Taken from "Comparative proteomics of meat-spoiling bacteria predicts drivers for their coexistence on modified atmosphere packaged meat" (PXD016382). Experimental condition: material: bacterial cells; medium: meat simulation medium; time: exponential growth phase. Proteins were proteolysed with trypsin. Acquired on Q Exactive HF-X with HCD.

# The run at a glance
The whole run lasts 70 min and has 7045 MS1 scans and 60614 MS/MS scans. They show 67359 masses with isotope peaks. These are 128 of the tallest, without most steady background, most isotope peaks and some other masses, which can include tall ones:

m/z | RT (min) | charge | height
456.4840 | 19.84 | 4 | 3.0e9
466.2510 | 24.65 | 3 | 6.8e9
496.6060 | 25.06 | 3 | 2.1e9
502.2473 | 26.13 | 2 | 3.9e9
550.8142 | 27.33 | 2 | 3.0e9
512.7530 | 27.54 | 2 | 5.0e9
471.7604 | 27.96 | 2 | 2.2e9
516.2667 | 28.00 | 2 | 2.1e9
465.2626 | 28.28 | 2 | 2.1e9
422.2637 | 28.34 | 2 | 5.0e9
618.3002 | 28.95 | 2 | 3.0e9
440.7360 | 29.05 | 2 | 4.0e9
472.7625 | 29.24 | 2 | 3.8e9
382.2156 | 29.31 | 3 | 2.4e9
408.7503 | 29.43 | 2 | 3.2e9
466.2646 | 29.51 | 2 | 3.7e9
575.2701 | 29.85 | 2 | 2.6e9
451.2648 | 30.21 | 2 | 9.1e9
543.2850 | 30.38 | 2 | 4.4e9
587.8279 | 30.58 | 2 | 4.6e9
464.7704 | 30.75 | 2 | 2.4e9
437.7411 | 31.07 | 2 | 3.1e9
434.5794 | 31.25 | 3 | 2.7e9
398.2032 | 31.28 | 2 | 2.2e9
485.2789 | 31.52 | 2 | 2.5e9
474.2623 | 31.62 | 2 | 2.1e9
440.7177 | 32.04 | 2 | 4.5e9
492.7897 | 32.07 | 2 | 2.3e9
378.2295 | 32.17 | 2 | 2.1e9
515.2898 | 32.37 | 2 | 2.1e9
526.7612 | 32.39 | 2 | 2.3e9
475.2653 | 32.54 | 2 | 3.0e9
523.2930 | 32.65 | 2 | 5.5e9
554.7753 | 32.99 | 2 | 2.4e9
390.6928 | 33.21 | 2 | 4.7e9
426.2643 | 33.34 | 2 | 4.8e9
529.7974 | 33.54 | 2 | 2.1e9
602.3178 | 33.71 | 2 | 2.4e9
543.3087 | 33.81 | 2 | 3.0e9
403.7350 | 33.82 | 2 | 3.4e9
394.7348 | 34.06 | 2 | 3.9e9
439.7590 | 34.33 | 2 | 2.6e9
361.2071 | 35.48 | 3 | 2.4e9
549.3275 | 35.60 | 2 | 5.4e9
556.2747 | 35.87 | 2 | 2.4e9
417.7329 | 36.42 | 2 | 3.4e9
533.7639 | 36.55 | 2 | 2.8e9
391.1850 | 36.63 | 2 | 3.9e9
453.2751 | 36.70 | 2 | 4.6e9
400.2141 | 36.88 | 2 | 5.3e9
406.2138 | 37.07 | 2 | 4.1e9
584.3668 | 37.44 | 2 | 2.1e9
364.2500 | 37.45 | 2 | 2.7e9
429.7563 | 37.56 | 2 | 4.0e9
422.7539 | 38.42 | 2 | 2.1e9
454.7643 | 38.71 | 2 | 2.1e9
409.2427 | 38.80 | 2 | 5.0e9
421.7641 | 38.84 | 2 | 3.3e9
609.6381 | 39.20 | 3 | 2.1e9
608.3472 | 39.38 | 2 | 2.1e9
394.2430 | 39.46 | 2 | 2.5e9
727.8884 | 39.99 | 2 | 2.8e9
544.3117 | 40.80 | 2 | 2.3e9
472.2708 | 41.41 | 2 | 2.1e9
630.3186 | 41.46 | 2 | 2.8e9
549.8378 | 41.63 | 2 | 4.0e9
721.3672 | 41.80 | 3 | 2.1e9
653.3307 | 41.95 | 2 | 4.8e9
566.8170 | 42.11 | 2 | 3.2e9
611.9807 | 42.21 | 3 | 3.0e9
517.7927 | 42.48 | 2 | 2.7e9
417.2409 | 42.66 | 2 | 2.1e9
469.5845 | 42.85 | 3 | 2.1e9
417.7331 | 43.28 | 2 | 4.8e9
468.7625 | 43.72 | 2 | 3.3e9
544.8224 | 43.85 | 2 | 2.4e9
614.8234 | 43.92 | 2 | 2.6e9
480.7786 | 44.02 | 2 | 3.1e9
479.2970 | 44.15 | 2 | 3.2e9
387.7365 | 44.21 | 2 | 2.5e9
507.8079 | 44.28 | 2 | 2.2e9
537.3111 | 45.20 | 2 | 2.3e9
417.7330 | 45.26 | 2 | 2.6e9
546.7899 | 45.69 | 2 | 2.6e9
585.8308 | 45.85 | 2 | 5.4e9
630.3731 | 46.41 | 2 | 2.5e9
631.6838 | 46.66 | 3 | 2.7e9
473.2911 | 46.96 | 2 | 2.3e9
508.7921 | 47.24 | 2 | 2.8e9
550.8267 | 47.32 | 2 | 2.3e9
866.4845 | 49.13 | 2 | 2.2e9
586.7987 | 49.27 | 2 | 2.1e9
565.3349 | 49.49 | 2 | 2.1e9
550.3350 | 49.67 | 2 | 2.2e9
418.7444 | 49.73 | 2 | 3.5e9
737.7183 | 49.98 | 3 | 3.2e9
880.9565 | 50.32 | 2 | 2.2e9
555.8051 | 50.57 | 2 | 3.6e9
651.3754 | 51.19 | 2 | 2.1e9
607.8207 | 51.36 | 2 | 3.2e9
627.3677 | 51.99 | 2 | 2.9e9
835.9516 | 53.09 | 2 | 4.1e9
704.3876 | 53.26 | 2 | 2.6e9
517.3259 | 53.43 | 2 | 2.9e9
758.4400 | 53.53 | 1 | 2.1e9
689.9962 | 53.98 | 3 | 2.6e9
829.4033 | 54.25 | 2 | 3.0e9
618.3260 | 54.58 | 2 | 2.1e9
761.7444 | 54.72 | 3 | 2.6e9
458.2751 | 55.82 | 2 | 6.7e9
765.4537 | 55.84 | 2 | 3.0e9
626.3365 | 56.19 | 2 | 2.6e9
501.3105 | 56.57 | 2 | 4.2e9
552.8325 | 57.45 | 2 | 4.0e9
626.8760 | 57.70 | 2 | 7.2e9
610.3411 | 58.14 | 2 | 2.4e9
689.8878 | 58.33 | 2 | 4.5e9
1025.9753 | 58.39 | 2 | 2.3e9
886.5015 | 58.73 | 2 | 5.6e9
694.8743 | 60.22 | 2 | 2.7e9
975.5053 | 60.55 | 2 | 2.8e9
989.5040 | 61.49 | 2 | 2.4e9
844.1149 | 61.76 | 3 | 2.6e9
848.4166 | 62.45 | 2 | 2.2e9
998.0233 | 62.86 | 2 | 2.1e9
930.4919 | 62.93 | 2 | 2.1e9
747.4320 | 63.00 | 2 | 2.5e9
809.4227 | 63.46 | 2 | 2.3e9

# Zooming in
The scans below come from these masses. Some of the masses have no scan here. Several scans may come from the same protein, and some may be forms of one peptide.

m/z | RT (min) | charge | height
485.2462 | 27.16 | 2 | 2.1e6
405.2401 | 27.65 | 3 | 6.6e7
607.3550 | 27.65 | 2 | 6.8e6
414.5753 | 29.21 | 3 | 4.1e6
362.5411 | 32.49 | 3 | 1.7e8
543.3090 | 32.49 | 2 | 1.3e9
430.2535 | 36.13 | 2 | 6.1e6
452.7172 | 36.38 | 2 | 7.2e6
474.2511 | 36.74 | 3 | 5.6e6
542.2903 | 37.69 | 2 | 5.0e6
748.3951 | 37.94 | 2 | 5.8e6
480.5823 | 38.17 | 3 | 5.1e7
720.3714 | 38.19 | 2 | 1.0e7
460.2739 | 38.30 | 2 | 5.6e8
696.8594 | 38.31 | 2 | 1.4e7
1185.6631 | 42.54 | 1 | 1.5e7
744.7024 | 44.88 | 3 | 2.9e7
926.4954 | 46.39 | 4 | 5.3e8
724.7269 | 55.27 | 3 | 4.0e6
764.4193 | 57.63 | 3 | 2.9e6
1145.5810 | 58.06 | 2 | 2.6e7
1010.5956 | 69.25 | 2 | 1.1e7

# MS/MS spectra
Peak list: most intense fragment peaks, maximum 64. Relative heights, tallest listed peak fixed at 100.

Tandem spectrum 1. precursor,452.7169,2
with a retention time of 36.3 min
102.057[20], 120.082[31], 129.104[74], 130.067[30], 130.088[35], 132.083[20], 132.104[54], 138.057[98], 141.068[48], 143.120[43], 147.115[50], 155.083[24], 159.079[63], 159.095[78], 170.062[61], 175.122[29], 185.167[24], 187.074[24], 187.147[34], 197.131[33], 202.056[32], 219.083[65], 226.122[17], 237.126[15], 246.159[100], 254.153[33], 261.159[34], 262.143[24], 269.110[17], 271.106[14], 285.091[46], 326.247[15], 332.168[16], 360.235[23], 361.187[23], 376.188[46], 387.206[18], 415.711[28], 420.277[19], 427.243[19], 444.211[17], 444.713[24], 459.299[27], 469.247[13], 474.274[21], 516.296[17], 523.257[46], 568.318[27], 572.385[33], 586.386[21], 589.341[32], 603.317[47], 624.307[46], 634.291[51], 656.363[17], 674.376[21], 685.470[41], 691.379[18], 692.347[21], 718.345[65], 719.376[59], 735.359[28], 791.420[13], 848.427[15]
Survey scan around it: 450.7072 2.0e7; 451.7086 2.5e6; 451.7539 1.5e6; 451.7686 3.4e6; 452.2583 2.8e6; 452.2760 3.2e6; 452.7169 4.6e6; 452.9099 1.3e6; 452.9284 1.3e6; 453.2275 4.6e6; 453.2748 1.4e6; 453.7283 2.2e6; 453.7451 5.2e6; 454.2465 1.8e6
Annotated peaks: 102.057 is Imm-E, 159.095 is Imm-W, 175.122 is y1, 246.159 is y2, 361.187 is y3, 474.274 is y4, 603.317 is y5, 718.345 is y6
Peptide matches:
1. WDEIDAR 0.99

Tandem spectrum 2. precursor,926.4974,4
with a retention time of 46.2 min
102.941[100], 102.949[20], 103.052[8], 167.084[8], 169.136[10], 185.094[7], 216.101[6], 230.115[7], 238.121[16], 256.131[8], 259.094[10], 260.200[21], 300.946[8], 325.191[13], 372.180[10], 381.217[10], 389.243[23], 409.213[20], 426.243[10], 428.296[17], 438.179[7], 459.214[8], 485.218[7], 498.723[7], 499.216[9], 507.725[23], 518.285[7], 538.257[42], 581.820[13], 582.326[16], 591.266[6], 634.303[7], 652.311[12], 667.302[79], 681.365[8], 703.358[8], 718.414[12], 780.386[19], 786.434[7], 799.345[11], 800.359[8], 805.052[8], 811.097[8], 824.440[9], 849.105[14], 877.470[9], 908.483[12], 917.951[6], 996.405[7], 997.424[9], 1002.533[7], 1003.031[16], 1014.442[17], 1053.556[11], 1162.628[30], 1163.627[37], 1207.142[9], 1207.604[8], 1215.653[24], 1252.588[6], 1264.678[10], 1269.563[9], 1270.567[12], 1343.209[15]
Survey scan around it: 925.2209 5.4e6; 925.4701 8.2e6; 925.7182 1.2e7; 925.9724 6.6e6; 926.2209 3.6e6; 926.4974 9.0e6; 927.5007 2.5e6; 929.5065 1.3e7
Annotated peaks: none
Peptide matches: no peptide assigned

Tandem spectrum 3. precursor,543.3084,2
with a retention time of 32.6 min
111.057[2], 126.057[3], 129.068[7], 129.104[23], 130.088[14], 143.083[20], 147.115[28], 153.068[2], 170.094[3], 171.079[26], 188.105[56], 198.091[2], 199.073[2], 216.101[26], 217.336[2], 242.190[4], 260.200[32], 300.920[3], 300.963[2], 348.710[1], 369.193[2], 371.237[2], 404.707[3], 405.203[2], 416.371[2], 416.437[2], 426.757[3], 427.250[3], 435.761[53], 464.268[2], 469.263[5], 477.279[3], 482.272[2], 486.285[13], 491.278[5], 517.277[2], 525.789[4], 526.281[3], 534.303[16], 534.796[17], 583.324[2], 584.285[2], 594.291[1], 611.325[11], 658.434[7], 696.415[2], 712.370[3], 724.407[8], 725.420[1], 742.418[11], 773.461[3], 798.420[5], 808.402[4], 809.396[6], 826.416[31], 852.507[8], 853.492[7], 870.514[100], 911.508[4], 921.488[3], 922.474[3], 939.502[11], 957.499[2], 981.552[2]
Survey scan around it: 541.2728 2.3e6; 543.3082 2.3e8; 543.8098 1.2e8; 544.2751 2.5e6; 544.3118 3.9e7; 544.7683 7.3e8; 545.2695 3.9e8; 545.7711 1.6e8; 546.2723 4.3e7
Annotated peaks: 129.104 is y1-H2O, 130.088 is y1-NH3, 147.115 is y1, 188.105 is a2, 198.091 is b2-H2O, 199.073 is b2-NH3, 216.101 is b2, 242.190 is y2-H2O, 260.200 is y2, 369.193 is int(PDR), 371.237 is y3-H2O, 404.707 is b7-H2O 2+, 405.203 is b7-NH3 2+, 426.757 is y7-H2O 2+, 427.250 is y7-NH3 2+, 435.761 is y7 2+, 477.279 is y8-H2O 2+, 486.285 is y8 2+, 534.303 is p-H2O 2+, 534.796 is p-NH3 2+, 584.285 is b5, 611.325 is int(PDRLE), 658.434 is y5, 724.407 is int(PDRLEL), 773.461 is y6, 798.420 is a7, 808.402 is b7-H2O, 809.396 is b7-NH3, 826.416 is b7, 852.507 is y7-H2O, 853.492 is y7-NH3, 870.514 is y7, 911.508 is a8, 921.488 is b8-H2O, 922.474 is b8-NH3, 939.502 is b8
Peptide matches:
1. NTPDRLELK 0.99

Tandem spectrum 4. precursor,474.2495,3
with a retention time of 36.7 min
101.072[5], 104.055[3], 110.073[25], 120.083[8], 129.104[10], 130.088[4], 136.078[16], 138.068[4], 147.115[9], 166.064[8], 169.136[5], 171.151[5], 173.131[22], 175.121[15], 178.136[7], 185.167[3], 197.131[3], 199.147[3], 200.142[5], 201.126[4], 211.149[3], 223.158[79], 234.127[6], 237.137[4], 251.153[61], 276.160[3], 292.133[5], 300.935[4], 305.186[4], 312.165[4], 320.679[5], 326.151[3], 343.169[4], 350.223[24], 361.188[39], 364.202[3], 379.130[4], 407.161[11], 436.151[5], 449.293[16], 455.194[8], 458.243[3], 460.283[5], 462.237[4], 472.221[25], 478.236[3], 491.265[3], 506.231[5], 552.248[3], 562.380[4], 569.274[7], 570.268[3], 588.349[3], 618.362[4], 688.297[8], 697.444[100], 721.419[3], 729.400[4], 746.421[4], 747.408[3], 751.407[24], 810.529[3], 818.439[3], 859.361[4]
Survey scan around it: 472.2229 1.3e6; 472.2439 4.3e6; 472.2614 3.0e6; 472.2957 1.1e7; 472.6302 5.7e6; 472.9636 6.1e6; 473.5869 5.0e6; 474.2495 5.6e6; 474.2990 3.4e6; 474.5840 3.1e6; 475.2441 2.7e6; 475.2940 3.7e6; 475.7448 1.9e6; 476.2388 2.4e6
Annotated peaks: 110.073 is Imm-H, 171.151 is int(VV-CO), 175.121 is y1, 199.147 is int(VV), 223.158 is a2, 237.137 is int(HV), 251.153 is b2, 350.223 is b3, 361.188 is y3, 449.293 is b4, 462.237 is y4, 562.380 is b5, 688.297 is y6, 859.361 is y8
Peptide matches:
1. IHVVLGND(-h2o)ETGER 0.60
2. IHVVLGNDE(-h2o)TGER 0.25
3. something unlisted 0.15

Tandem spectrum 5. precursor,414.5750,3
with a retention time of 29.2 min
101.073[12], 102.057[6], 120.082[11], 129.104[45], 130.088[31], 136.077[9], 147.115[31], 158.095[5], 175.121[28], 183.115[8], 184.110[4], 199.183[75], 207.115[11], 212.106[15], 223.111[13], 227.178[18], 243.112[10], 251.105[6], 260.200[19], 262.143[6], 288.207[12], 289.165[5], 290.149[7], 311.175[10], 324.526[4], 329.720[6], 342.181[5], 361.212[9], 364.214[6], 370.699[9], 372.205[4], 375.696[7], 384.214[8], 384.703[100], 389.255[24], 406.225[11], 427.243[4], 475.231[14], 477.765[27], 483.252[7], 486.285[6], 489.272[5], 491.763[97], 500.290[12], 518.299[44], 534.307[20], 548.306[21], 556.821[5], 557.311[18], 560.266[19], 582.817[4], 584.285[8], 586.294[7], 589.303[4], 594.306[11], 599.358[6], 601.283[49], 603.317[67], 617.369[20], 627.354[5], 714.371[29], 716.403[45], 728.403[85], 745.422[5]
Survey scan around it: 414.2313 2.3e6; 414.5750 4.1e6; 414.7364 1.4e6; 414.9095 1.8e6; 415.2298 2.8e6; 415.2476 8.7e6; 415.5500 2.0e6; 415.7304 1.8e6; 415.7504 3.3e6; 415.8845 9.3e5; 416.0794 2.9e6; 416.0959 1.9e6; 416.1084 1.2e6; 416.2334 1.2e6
Relative to scan 3, this peptide measures about 156.10 Da heavier. Recurring here: that scan's y1, y2 and y8 2+. Shifted by that mass: scan 3's b2 to 372.205 (b3 here).
Annotated peaks: 102.057 is Imm-E, 129.104 is y1-H2O, 130.088 is y1-NH3, 147.115 is y1, 260.200 is y2, 324.526 is y8 3+, 329.720 is y5 2+, 370.699 is b6 2+, 372.205 is b3, 427.243 is b7 2+, 483.252 is b8-NH3 2+, 486.285 is y8 2+, 491.763 is b8 2+, 534.307 is y9-H2O 2+, 548.306 is b9 2+, 584.285 is b5
Peptide matches:
1. RNTPDRLELK 0.99

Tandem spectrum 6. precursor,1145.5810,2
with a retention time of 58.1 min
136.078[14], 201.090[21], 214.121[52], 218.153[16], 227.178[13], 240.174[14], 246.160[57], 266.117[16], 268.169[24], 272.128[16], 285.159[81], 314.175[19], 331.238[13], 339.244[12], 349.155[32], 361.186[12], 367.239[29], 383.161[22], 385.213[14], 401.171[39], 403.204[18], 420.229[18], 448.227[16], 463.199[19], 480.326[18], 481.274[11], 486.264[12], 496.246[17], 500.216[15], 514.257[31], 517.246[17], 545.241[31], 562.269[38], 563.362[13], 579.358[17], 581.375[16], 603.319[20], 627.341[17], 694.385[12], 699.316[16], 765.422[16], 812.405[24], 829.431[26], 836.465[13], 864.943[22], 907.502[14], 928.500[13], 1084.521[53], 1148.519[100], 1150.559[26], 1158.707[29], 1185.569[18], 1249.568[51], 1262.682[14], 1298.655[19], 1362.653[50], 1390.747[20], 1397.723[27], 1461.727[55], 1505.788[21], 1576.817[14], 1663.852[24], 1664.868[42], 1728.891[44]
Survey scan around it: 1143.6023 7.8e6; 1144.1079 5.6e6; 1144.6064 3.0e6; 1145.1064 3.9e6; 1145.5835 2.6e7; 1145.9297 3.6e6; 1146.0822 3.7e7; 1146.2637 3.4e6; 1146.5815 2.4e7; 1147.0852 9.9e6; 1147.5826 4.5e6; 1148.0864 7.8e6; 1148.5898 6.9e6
Relative to scan 1, this peptide measures about 1385.73 Da heavier. The peaks in common include that scan's y2, y3 and y5.
Annotated peaks: 136.078 is Imm-Y, 214.121 is b2, 246.160 is y2, 268.169 is int(PGI), 285.159 is b3, 349.155 is int(NAY), 361.186 is y3, 367.239 is int(PGIV), 420.229 is a4, 448.227 is b4, 463.199 is int(NAYN), 480.326 is int(PGIVL), 545.241 is b5-NH3, 562.269 is b5, 581.375 is int(PGIVLT), 603.319 is y5, 699.316 is b7-NH3, 812.405 is b8-NH3, 829.431 is b8, 864.943 is y15 2+, 928.500 is b9, 1084.521 is y9-CH4SO, 1148.519 is y9, 1185.569 is y10-CH4SO, 1249.568 is y10, 1298.655 is y11-CH4SO, 1362.653 is y11, 1397.723 is y12-CH4SO, 1461.727 is y12, 1728.891 is y15
Peptide matches:
1. VNAYNPGIVLTPM(ox)WDEIDAR 0.99
Another precursor seems to contribute: EAAEILSANGAIDQAAADTFIAK, charge 2, m/z 1145.59; its peaks: 201.090 is b2, 218.153 is y2, 272.128 is b3, 331.238 is y3, 401.171 is b4, 514.257 is b5, 579.358 is y5, 627.341 is b6, 694.385 is y6, 765.422 is y7, 836.465 is y8, 907.502 is y9, 1505.788 is y15, 1576.817 is y16, 1663.852 is y17

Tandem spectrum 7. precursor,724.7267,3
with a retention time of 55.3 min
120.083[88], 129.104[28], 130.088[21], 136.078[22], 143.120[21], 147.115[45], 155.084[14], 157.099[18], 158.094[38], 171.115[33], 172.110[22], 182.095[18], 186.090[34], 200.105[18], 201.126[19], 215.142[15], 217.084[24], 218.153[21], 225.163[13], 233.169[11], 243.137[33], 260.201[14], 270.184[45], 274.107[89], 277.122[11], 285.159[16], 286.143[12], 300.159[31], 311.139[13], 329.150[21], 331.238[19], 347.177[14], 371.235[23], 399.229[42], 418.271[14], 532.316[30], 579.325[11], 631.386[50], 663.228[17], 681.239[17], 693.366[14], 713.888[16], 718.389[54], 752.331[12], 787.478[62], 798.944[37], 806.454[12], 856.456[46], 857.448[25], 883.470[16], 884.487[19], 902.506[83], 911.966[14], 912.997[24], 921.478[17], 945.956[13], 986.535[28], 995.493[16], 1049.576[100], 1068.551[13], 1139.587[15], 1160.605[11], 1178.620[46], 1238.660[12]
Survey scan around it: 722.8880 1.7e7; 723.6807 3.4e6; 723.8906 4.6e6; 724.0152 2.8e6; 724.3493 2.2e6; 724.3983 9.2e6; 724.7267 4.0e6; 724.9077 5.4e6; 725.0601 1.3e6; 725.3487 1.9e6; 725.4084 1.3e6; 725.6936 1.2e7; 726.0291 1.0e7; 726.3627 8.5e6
Annotated peaks: 120.083 is Imm-F, 129.104 is y1-H2O, 130.088 is y1-NH3, 147.115 is y1, 172.110 is a2, 182.095 is b2-H2O, 200.105 is b2, 201.126 is y2-NH3, 218.153 is y2, 286.143 is int(IDG), 300.159 is int(DIA), 331.238 is y3, 347.177 is b3, 399.229 is int(IDGI), 713.888 is y13 2+, 718.389 is p-H2O 3+, 798.944 is y15 2+, 856.456 is y16 2+, 911.966 is b17-H2O 2+, 912.997 is y17 2+, 986.535 is y18 2+
Peptide matches:
1. QAFIDGILLGRGEEPEDIAK as its M+1 isotope 0.90

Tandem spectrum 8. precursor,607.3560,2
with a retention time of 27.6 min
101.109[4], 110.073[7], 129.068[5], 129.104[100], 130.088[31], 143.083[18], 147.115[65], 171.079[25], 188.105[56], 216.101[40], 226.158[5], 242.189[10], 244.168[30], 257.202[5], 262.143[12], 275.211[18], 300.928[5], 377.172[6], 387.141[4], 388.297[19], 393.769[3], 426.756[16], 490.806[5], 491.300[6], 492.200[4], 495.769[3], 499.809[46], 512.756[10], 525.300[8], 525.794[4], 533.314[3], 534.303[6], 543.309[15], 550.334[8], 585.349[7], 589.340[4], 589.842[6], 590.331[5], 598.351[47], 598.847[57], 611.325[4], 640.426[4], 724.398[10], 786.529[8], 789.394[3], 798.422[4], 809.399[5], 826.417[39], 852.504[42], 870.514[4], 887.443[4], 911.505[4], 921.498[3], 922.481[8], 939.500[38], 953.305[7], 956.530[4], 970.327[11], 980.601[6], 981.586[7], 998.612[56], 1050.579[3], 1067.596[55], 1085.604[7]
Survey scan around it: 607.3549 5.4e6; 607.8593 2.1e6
Against scan 3, the neutral mass is about 128.10 Da heavier. The peaks in common include scan 3's b2, b7, b8 and y1. Moved by the same mass, divided by the ion's charge: that scan's y2 to 388.297 (y3 here), y5 to 786.529 (y6 here), y7 to 998.612 (y8 here), y7 2+ to 499.809 (y8 2+ here), y8 2+ to 550.334 (y9 2+ here).
Annotated peaks: 101.109 is Imm-K, 129.104 is y1-H2O, 130.088 is y1-NH3, 147.115 is y1, 188.105 is a2, 216.101 is b2, 242.189 is int(LK), 257.202 is y2-H2O, 275.211 is y2, 388.297 is y3, 393.769 is y6 2+, 490.806 is y8-H2O 2+, 491.300 is y8-NH3 2+, 499.809 is y8 2+, 525.300 is b9-H2O 2+, 525.794 is b9-NH3 2+, 534.303 is b9 2+, 550.334 is y9 2+, 598.351 is p-H2O 2+, 598.847 is p-NH3 2+, 611.325 is int(PDRLE), 786.529 is y6, 798.422 is a7, 826.417 is b7, 911.505 is a8, 921.498 is b8-H2O, 922.481 is b8-NH3, 939.500 is b8, 980.601 is y8-H2O, 981.586 is y8-NH3, 998.612 is y8, 1050.579 is b9-NH3, 1067.596 is b9
Peptide matches:
1. NTPDRLELKK 0.99

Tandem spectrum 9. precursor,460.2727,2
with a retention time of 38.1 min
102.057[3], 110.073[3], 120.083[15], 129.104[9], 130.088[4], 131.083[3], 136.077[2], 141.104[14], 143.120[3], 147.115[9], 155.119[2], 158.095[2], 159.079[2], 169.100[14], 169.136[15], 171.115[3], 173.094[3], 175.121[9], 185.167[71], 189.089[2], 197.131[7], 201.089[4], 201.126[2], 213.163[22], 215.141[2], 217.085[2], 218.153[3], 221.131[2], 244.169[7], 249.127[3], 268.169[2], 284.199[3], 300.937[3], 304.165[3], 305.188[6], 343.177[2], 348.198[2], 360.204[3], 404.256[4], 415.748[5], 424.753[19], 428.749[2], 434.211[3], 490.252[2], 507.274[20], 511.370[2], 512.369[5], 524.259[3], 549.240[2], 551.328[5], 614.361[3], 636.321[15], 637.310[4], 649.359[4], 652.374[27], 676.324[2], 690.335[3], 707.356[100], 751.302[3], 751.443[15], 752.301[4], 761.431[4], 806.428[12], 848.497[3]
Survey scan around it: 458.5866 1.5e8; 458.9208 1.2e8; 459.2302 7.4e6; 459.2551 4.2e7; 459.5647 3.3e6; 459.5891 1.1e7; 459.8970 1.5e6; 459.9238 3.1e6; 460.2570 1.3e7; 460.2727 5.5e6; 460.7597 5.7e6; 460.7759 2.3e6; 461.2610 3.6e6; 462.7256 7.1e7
Annotated peaks: 120.083 is Imm-F, 129.104 is y1-H2O, 130.088 is y1-NH3, 141.104 is a2, 147.115 is y1, 169.100 is b2, 201.126 is y2-NH3, 218.153 is y2, 268.169 is b3, 305.188 is y3, 348.198 is int(VTF), 404.256 is y4, 415.748 is y8-H2O 2+, 424.753 is y8 2+, 551.328 is y5, 652.374 is y6, 751.443 is y7, 848.497 is y8
Peptide matches:
1. APVTFVSAK 0.99

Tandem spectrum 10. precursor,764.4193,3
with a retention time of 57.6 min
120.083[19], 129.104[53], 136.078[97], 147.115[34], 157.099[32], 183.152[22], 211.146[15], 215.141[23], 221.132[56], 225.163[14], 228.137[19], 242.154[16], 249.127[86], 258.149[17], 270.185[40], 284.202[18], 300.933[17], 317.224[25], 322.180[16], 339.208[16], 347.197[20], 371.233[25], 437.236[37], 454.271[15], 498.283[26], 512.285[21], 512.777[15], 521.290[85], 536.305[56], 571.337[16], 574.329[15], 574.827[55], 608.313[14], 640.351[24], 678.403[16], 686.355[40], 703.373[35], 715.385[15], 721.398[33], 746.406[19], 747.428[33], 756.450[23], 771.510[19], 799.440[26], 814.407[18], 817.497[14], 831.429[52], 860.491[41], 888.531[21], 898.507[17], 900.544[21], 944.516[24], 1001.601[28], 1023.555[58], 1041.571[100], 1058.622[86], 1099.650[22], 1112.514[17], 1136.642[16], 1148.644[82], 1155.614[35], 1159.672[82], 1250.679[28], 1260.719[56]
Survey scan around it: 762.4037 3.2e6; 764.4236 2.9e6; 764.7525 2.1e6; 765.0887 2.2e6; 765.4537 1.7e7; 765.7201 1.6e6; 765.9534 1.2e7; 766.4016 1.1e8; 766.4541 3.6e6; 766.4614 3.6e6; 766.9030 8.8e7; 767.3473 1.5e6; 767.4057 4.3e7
Annotated peaks: 129.104 is y1-H2O, 136.078 is Imm-Y, 147.115 is y1, 258.149 is y2-H2O, 339.208 is int(PLQ), 347.197 is y3, 437.236 is b3, 512.285 is y9-H2O 2+, 512.777 is y9-NH3 2+, 521.290 is y9 2+, 536.305 is b4, 574.329 is y5, 703.373 is y6, 715.385 is int(PNLYLN), 814.407 is y7-NH3, 831.429 is y7, 860.491 is b7, 944.516 is y8, 1023.555 is b8, 1041.571 is y9, 1136.642 is b9, 1155.614 is y10, 1250.679 is b10
Peptide matches:
1. IWHVPNLYLNPLQEQVAEK 0.99

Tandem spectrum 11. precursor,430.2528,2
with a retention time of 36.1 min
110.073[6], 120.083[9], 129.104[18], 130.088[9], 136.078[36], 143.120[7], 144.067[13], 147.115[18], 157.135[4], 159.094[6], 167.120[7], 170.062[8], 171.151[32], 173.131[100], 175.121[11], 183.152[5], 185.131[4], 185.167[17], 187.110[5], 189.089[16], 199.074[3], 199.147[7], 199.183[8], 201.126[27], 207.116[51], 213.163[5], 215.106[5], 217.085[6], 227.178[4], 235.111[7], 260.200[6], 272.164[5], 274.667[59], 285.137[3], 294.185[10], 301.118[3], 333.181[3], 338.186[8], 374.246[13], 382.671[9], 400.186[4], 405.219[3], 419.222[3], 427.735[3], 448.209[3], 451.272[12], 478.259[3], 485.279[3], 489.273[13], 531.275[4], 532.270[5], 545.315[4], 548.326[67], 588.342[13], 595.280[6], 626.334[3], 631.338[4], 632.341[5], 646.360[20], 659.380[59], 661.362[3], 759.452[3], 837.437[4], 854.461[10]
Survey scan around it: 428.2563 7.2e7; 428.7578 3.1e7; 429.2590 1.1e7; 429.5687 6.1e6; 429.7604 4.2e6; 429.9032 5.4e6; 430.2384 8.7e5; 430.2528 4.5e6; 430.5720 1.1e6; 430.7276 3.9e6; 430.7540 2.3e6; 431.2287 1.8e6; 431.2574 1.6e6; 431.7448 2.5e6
Annotated peaks: 129.104 is y1-H2O, 130.088 is y1-NH3, 147.115 is y1, 173.131 is a2, 201.126 is b2, 260.200 is y2, 272.164 is b3, 374.246 is y4, 489.273 is y5, 588.342 is y6, 659.380 is y7
Peptide matches:
1. SLAVDGGIK 0.99

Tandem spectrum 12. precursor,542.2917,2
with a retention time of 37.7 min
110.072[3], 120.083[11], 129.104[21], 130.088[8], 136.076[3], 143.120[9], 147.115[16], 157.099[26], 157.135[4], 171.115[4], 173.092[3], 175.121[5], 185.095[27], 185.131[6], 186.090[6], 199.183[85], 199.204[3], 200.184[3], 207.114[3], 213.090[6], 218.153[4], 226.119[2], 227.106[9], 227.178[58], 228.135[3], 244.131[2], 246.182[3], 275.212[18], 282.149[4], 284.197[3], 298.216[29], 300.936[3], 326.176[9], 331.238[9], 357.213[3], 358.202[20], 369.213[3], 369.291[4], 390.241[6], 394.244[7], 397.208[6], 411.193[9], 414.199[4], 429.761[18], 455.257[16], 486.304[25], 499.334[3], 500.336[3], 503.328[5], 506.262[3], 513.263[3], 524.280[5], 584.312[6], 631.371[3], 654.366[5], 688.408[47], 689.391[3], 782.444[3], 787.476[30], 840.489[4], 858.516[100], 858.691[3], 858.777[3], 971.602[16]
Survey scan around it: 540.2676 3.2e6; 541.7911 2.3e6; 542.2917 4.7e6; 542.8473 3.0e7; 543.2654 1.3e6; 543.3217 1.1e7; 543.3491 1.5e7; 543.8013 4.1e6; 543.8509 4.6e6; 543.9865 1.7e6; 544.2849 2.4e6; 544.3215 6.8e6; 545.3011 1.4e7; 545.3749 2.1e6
Annotated peaks: none
Peptide matches: unknown

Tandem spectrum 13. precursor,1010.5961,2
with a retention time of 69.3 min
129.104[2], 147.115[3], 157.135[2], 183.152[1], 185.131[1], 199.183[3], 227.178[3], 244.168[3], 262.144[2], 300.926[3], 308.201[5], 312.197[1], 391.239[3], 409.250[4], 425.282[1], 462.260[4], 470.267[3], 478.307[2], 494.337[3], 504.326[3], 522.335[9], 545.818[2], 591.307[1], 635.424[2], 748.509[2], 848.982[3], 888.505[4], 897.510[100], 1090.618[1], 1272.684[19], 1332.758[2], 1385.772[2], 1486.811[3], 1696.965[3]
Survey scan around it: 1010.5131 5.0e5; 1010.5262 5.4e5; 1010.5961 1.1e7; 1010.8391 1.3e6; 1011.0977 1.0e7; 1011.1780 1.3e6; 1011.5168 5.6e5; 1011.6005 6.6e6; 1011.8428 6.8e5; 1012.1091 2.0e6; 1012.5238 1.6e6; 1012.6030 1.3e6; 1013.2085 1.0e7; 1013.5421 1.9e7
Annotated peaks: 129.104 is y1-H2O, 147.115 is y1, 199.183 is a2, 227.178 is b2, 262.144 is y2, 308.201 is int(LPP), 312.197 is int(PLT), 409.250 is int(PPLT), 425.282 is int(PLTI), 462.260 is y4, 522.335 is int(PPLTI), 591.307 is y5, 635.424 is b6, 748.509 is b7, 848.982 is y15 2+, 888.505 is y16-H2O 2+, 897.510 is y16 2+, 1272.684 is y11, 1385.772 is y12, 1486.811 is y13, 1696.965 is y15
Peptide matches:
1. LLPPLTIPTEQLLESLDK 0.99

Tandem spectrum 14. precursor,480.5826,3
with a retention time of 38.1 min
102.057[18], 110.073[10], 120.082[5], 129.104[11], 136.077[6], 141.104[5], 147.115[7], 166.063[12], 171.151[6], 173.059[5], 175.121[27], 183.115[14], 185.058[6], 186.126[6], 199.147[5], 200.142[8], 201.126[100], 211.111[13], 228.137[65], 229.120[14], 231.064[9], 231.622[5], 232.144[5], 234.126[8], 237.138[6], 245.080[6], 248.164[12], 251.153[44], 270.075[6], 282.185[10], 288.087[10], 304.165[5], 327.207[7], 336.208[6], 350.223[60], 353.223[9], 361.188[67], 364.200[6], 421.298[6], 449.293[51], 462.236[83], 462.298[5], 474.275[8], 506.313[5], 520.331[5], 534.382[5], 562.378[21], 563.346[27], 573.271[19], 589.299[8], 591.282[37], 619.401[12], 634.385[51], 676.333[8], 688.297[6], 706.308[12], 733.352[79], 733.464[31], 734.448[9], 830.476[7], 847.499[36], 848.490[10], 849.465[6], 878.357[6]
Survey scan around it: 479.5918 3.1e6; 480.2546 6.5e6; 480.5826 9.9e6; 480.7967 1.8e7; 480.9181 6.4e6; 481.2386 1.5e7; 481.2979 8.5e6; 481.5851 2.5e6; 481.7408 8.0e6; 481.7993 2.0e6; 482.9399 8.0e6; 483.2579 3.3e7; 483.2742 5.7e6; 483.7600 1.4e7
Annotated peaks: 102.057 is Imm-E, 110.073 is Imm-H, 175.121 is y1, 231.622 is y4 2+, 251.153 is b2, 288.087 is int(GN(deam)D), 304.165 is y2, 336.208 is int(HVV), 350.223 is b3, 361.188 is y3, 421.298 is a4, 449.293 is b4, 462.236 is y4, 534.382 is a5, 562.378 is b5, 573.271 is y5-H2O, 591.282 is y5, 619.401 is b6, 688.297 is y6-H2O, 706.308 is y6, 878.357 is y8
Peptide matches:
1. IHVVLGN(deam)DETGER 0.98

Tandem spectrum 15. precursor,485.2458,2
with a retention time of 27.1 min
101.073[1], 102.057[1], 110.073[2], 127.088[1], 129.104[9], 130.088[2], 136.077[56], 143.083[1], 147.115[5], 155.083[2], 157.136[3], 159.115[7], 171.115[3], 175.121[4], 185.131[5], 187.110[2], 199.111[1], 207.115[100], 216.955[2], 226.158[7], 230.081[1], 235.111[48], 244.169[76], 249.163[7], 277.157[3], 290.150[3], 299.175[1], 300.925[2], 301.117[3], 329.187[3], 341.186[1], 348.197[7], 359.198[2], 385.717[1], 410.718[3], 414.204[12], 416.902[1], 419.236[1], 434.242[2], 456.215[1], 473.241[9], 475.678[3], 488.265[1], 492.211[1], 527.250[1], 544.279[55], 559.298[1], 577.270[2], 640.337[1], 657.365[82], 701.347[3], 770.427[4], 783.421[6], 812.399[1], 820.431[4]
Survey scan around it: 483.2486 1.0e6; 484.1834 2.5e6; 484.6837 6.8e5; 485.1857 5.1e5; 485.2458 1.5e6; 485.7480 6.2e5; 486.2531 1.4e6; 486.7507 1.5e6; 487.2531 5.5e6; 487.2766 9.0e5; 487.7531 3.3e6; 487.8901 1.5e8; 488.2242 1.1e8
Annotated peaks: none
Peptide matches: not identified

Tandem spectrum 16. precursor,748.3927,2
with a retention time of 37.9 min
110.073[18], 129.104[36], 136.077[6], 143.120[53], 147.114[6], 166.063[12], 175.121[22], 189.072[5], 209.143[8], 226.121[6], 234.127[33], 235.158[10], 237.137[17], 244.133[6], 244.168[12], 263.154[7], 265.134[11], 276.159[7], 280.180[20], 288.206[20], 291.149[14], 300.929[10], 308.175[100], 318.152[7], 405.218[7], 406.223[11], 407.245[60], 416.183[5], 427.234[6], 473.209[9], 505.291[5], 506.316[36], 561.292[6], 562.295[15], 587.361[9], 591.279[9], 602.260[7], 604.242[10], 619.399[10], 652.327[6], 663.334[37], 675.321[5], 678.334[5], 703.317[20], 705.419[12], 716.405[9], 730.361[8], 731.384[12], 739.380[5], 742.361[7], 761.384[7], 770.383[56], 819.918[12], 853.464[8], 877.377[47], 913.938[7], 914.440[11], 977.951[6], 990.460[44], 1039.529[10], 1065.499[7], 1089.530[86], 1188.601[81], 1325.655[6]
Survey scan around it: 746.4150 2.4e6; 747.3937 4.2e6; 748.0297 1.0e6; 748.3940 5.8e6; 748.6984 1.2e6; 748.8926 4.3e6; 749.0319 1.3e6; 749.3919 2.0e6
Annotated peaks: 110.073 is Imm-H, 143.120 is a1, 175.121 is y1, 209.143 is int(HV-CO), 237.137 is int(HV), 280.180 is a2, 308.175 is b2, 407.245 is b3, 506.316 is b4, 591.279 is y5, 619.399 is b5, 652.327 is b12-H2O 2+, 663.334 is y12 2+, 739.380 is p-H2O 2+, 877.377 is y8, 990.460 is y9, 1089.530 is y10, 1188.601 is y11, 1325.655 is y12
Peptide matches:
1. (cam)-IHVVLGNDETGER 0.80
2. something unlisted 0.20

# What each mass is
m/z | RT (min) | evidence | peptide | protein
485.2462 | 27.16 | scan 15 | unknown | -
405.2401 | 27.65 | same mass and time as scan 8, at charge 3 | NTPDRLELKK | rpmG
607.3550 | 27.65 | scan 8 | NTPDRLELKK | rpmG
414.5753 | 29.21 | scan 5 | RNTPDRLELK | rpmG
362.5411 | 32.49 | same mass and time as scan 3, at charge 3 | NTPDRLELK | rpmG
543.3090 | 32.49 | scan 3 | NTPDRLELK | rpmG
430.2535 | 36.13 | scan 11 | SLAVDGGIK | 2,3-butanediol dehydrogenase, S-alcohol forming, (S)-acetoin-specific (A0A9Q3XTX1)
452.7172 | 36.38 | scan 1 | WDEIDAR | 2,3-butanediol dehydrogenase, S-alcohol forming, (S)-acetoin-specific (A0A9Q3XTX1)
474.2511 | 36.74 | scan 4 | IHVVLGND(-h2o)ETGER (site uncertain) | rpmG
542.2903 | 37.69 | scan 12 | unknown | -
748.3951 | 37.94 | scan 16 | (cam)-IHVVLGNDETGER (uncertain) | rpmG, if the peptide is right
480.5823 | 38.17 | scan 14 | IHVVLGN(deam)DETGER | rpmG
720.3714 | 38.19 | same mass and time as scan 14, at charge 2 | IHVVLGN(deam)DETGER | rpmG
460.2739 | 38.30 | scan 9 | APVTFVSAK | Acetylornithine aminotransferase (A0ABP2B5F7)
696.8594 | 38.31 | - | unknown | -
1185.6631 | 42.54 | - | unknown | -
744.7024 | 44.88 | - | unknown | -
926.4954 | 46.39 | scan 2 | unknown | -
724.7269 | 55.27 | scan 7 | QAFIDGILLGRGEEPEDIAK as its M+1 isotope | 2,3-butanediol dehydrogenase, S-alcohol forming, (S)-acetoin-specific (A0A9Q3XTX1)
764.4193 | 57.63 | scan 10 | IWHVPNLYLNPLQEQVAEK | Acetylornithine aminotransferase (A0ABP2B5F7)
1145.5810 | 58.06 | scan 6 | VNAYNPGIVLTPM(ox)WDEIDAR | 2,3-butanediol dehydrogenase, S-alcohol forming, (S)-acetoin-specific (A0A9Q3XTX1)
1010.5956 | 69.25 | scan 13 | LLPPLTIPTEQLLESLDK | Acetylornithine aminotransferase (A0ABP2B5F7)

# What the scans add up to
- Scans 1, 6, 7 and 11: 4 peptides of 2,3-butanediol dehydrogenase, S-alcohol forming, (S)-acetoin-specific (C122C_1920, A0A9Q3XTX1). These scans cover residues 179-198, 212-231 and 248-256 of its 258 residues.
- Scans 3, 4, 5, 8 and 14: 4 peptides of Large ribosomal subunit protein bL33 (rpmG, A0AB35FXF1). These scans cover residues 3-15 and 24-34 of its 49 residues. Scan 16 may belong here too.
- Scans 9, 10 and 13: 3 peptides of Acetylornithine aminotransferase (C122C_1036, A0ABP2B5F7). These scans cover residues 10-18, 60-78 and 348-365 of its 373 residues.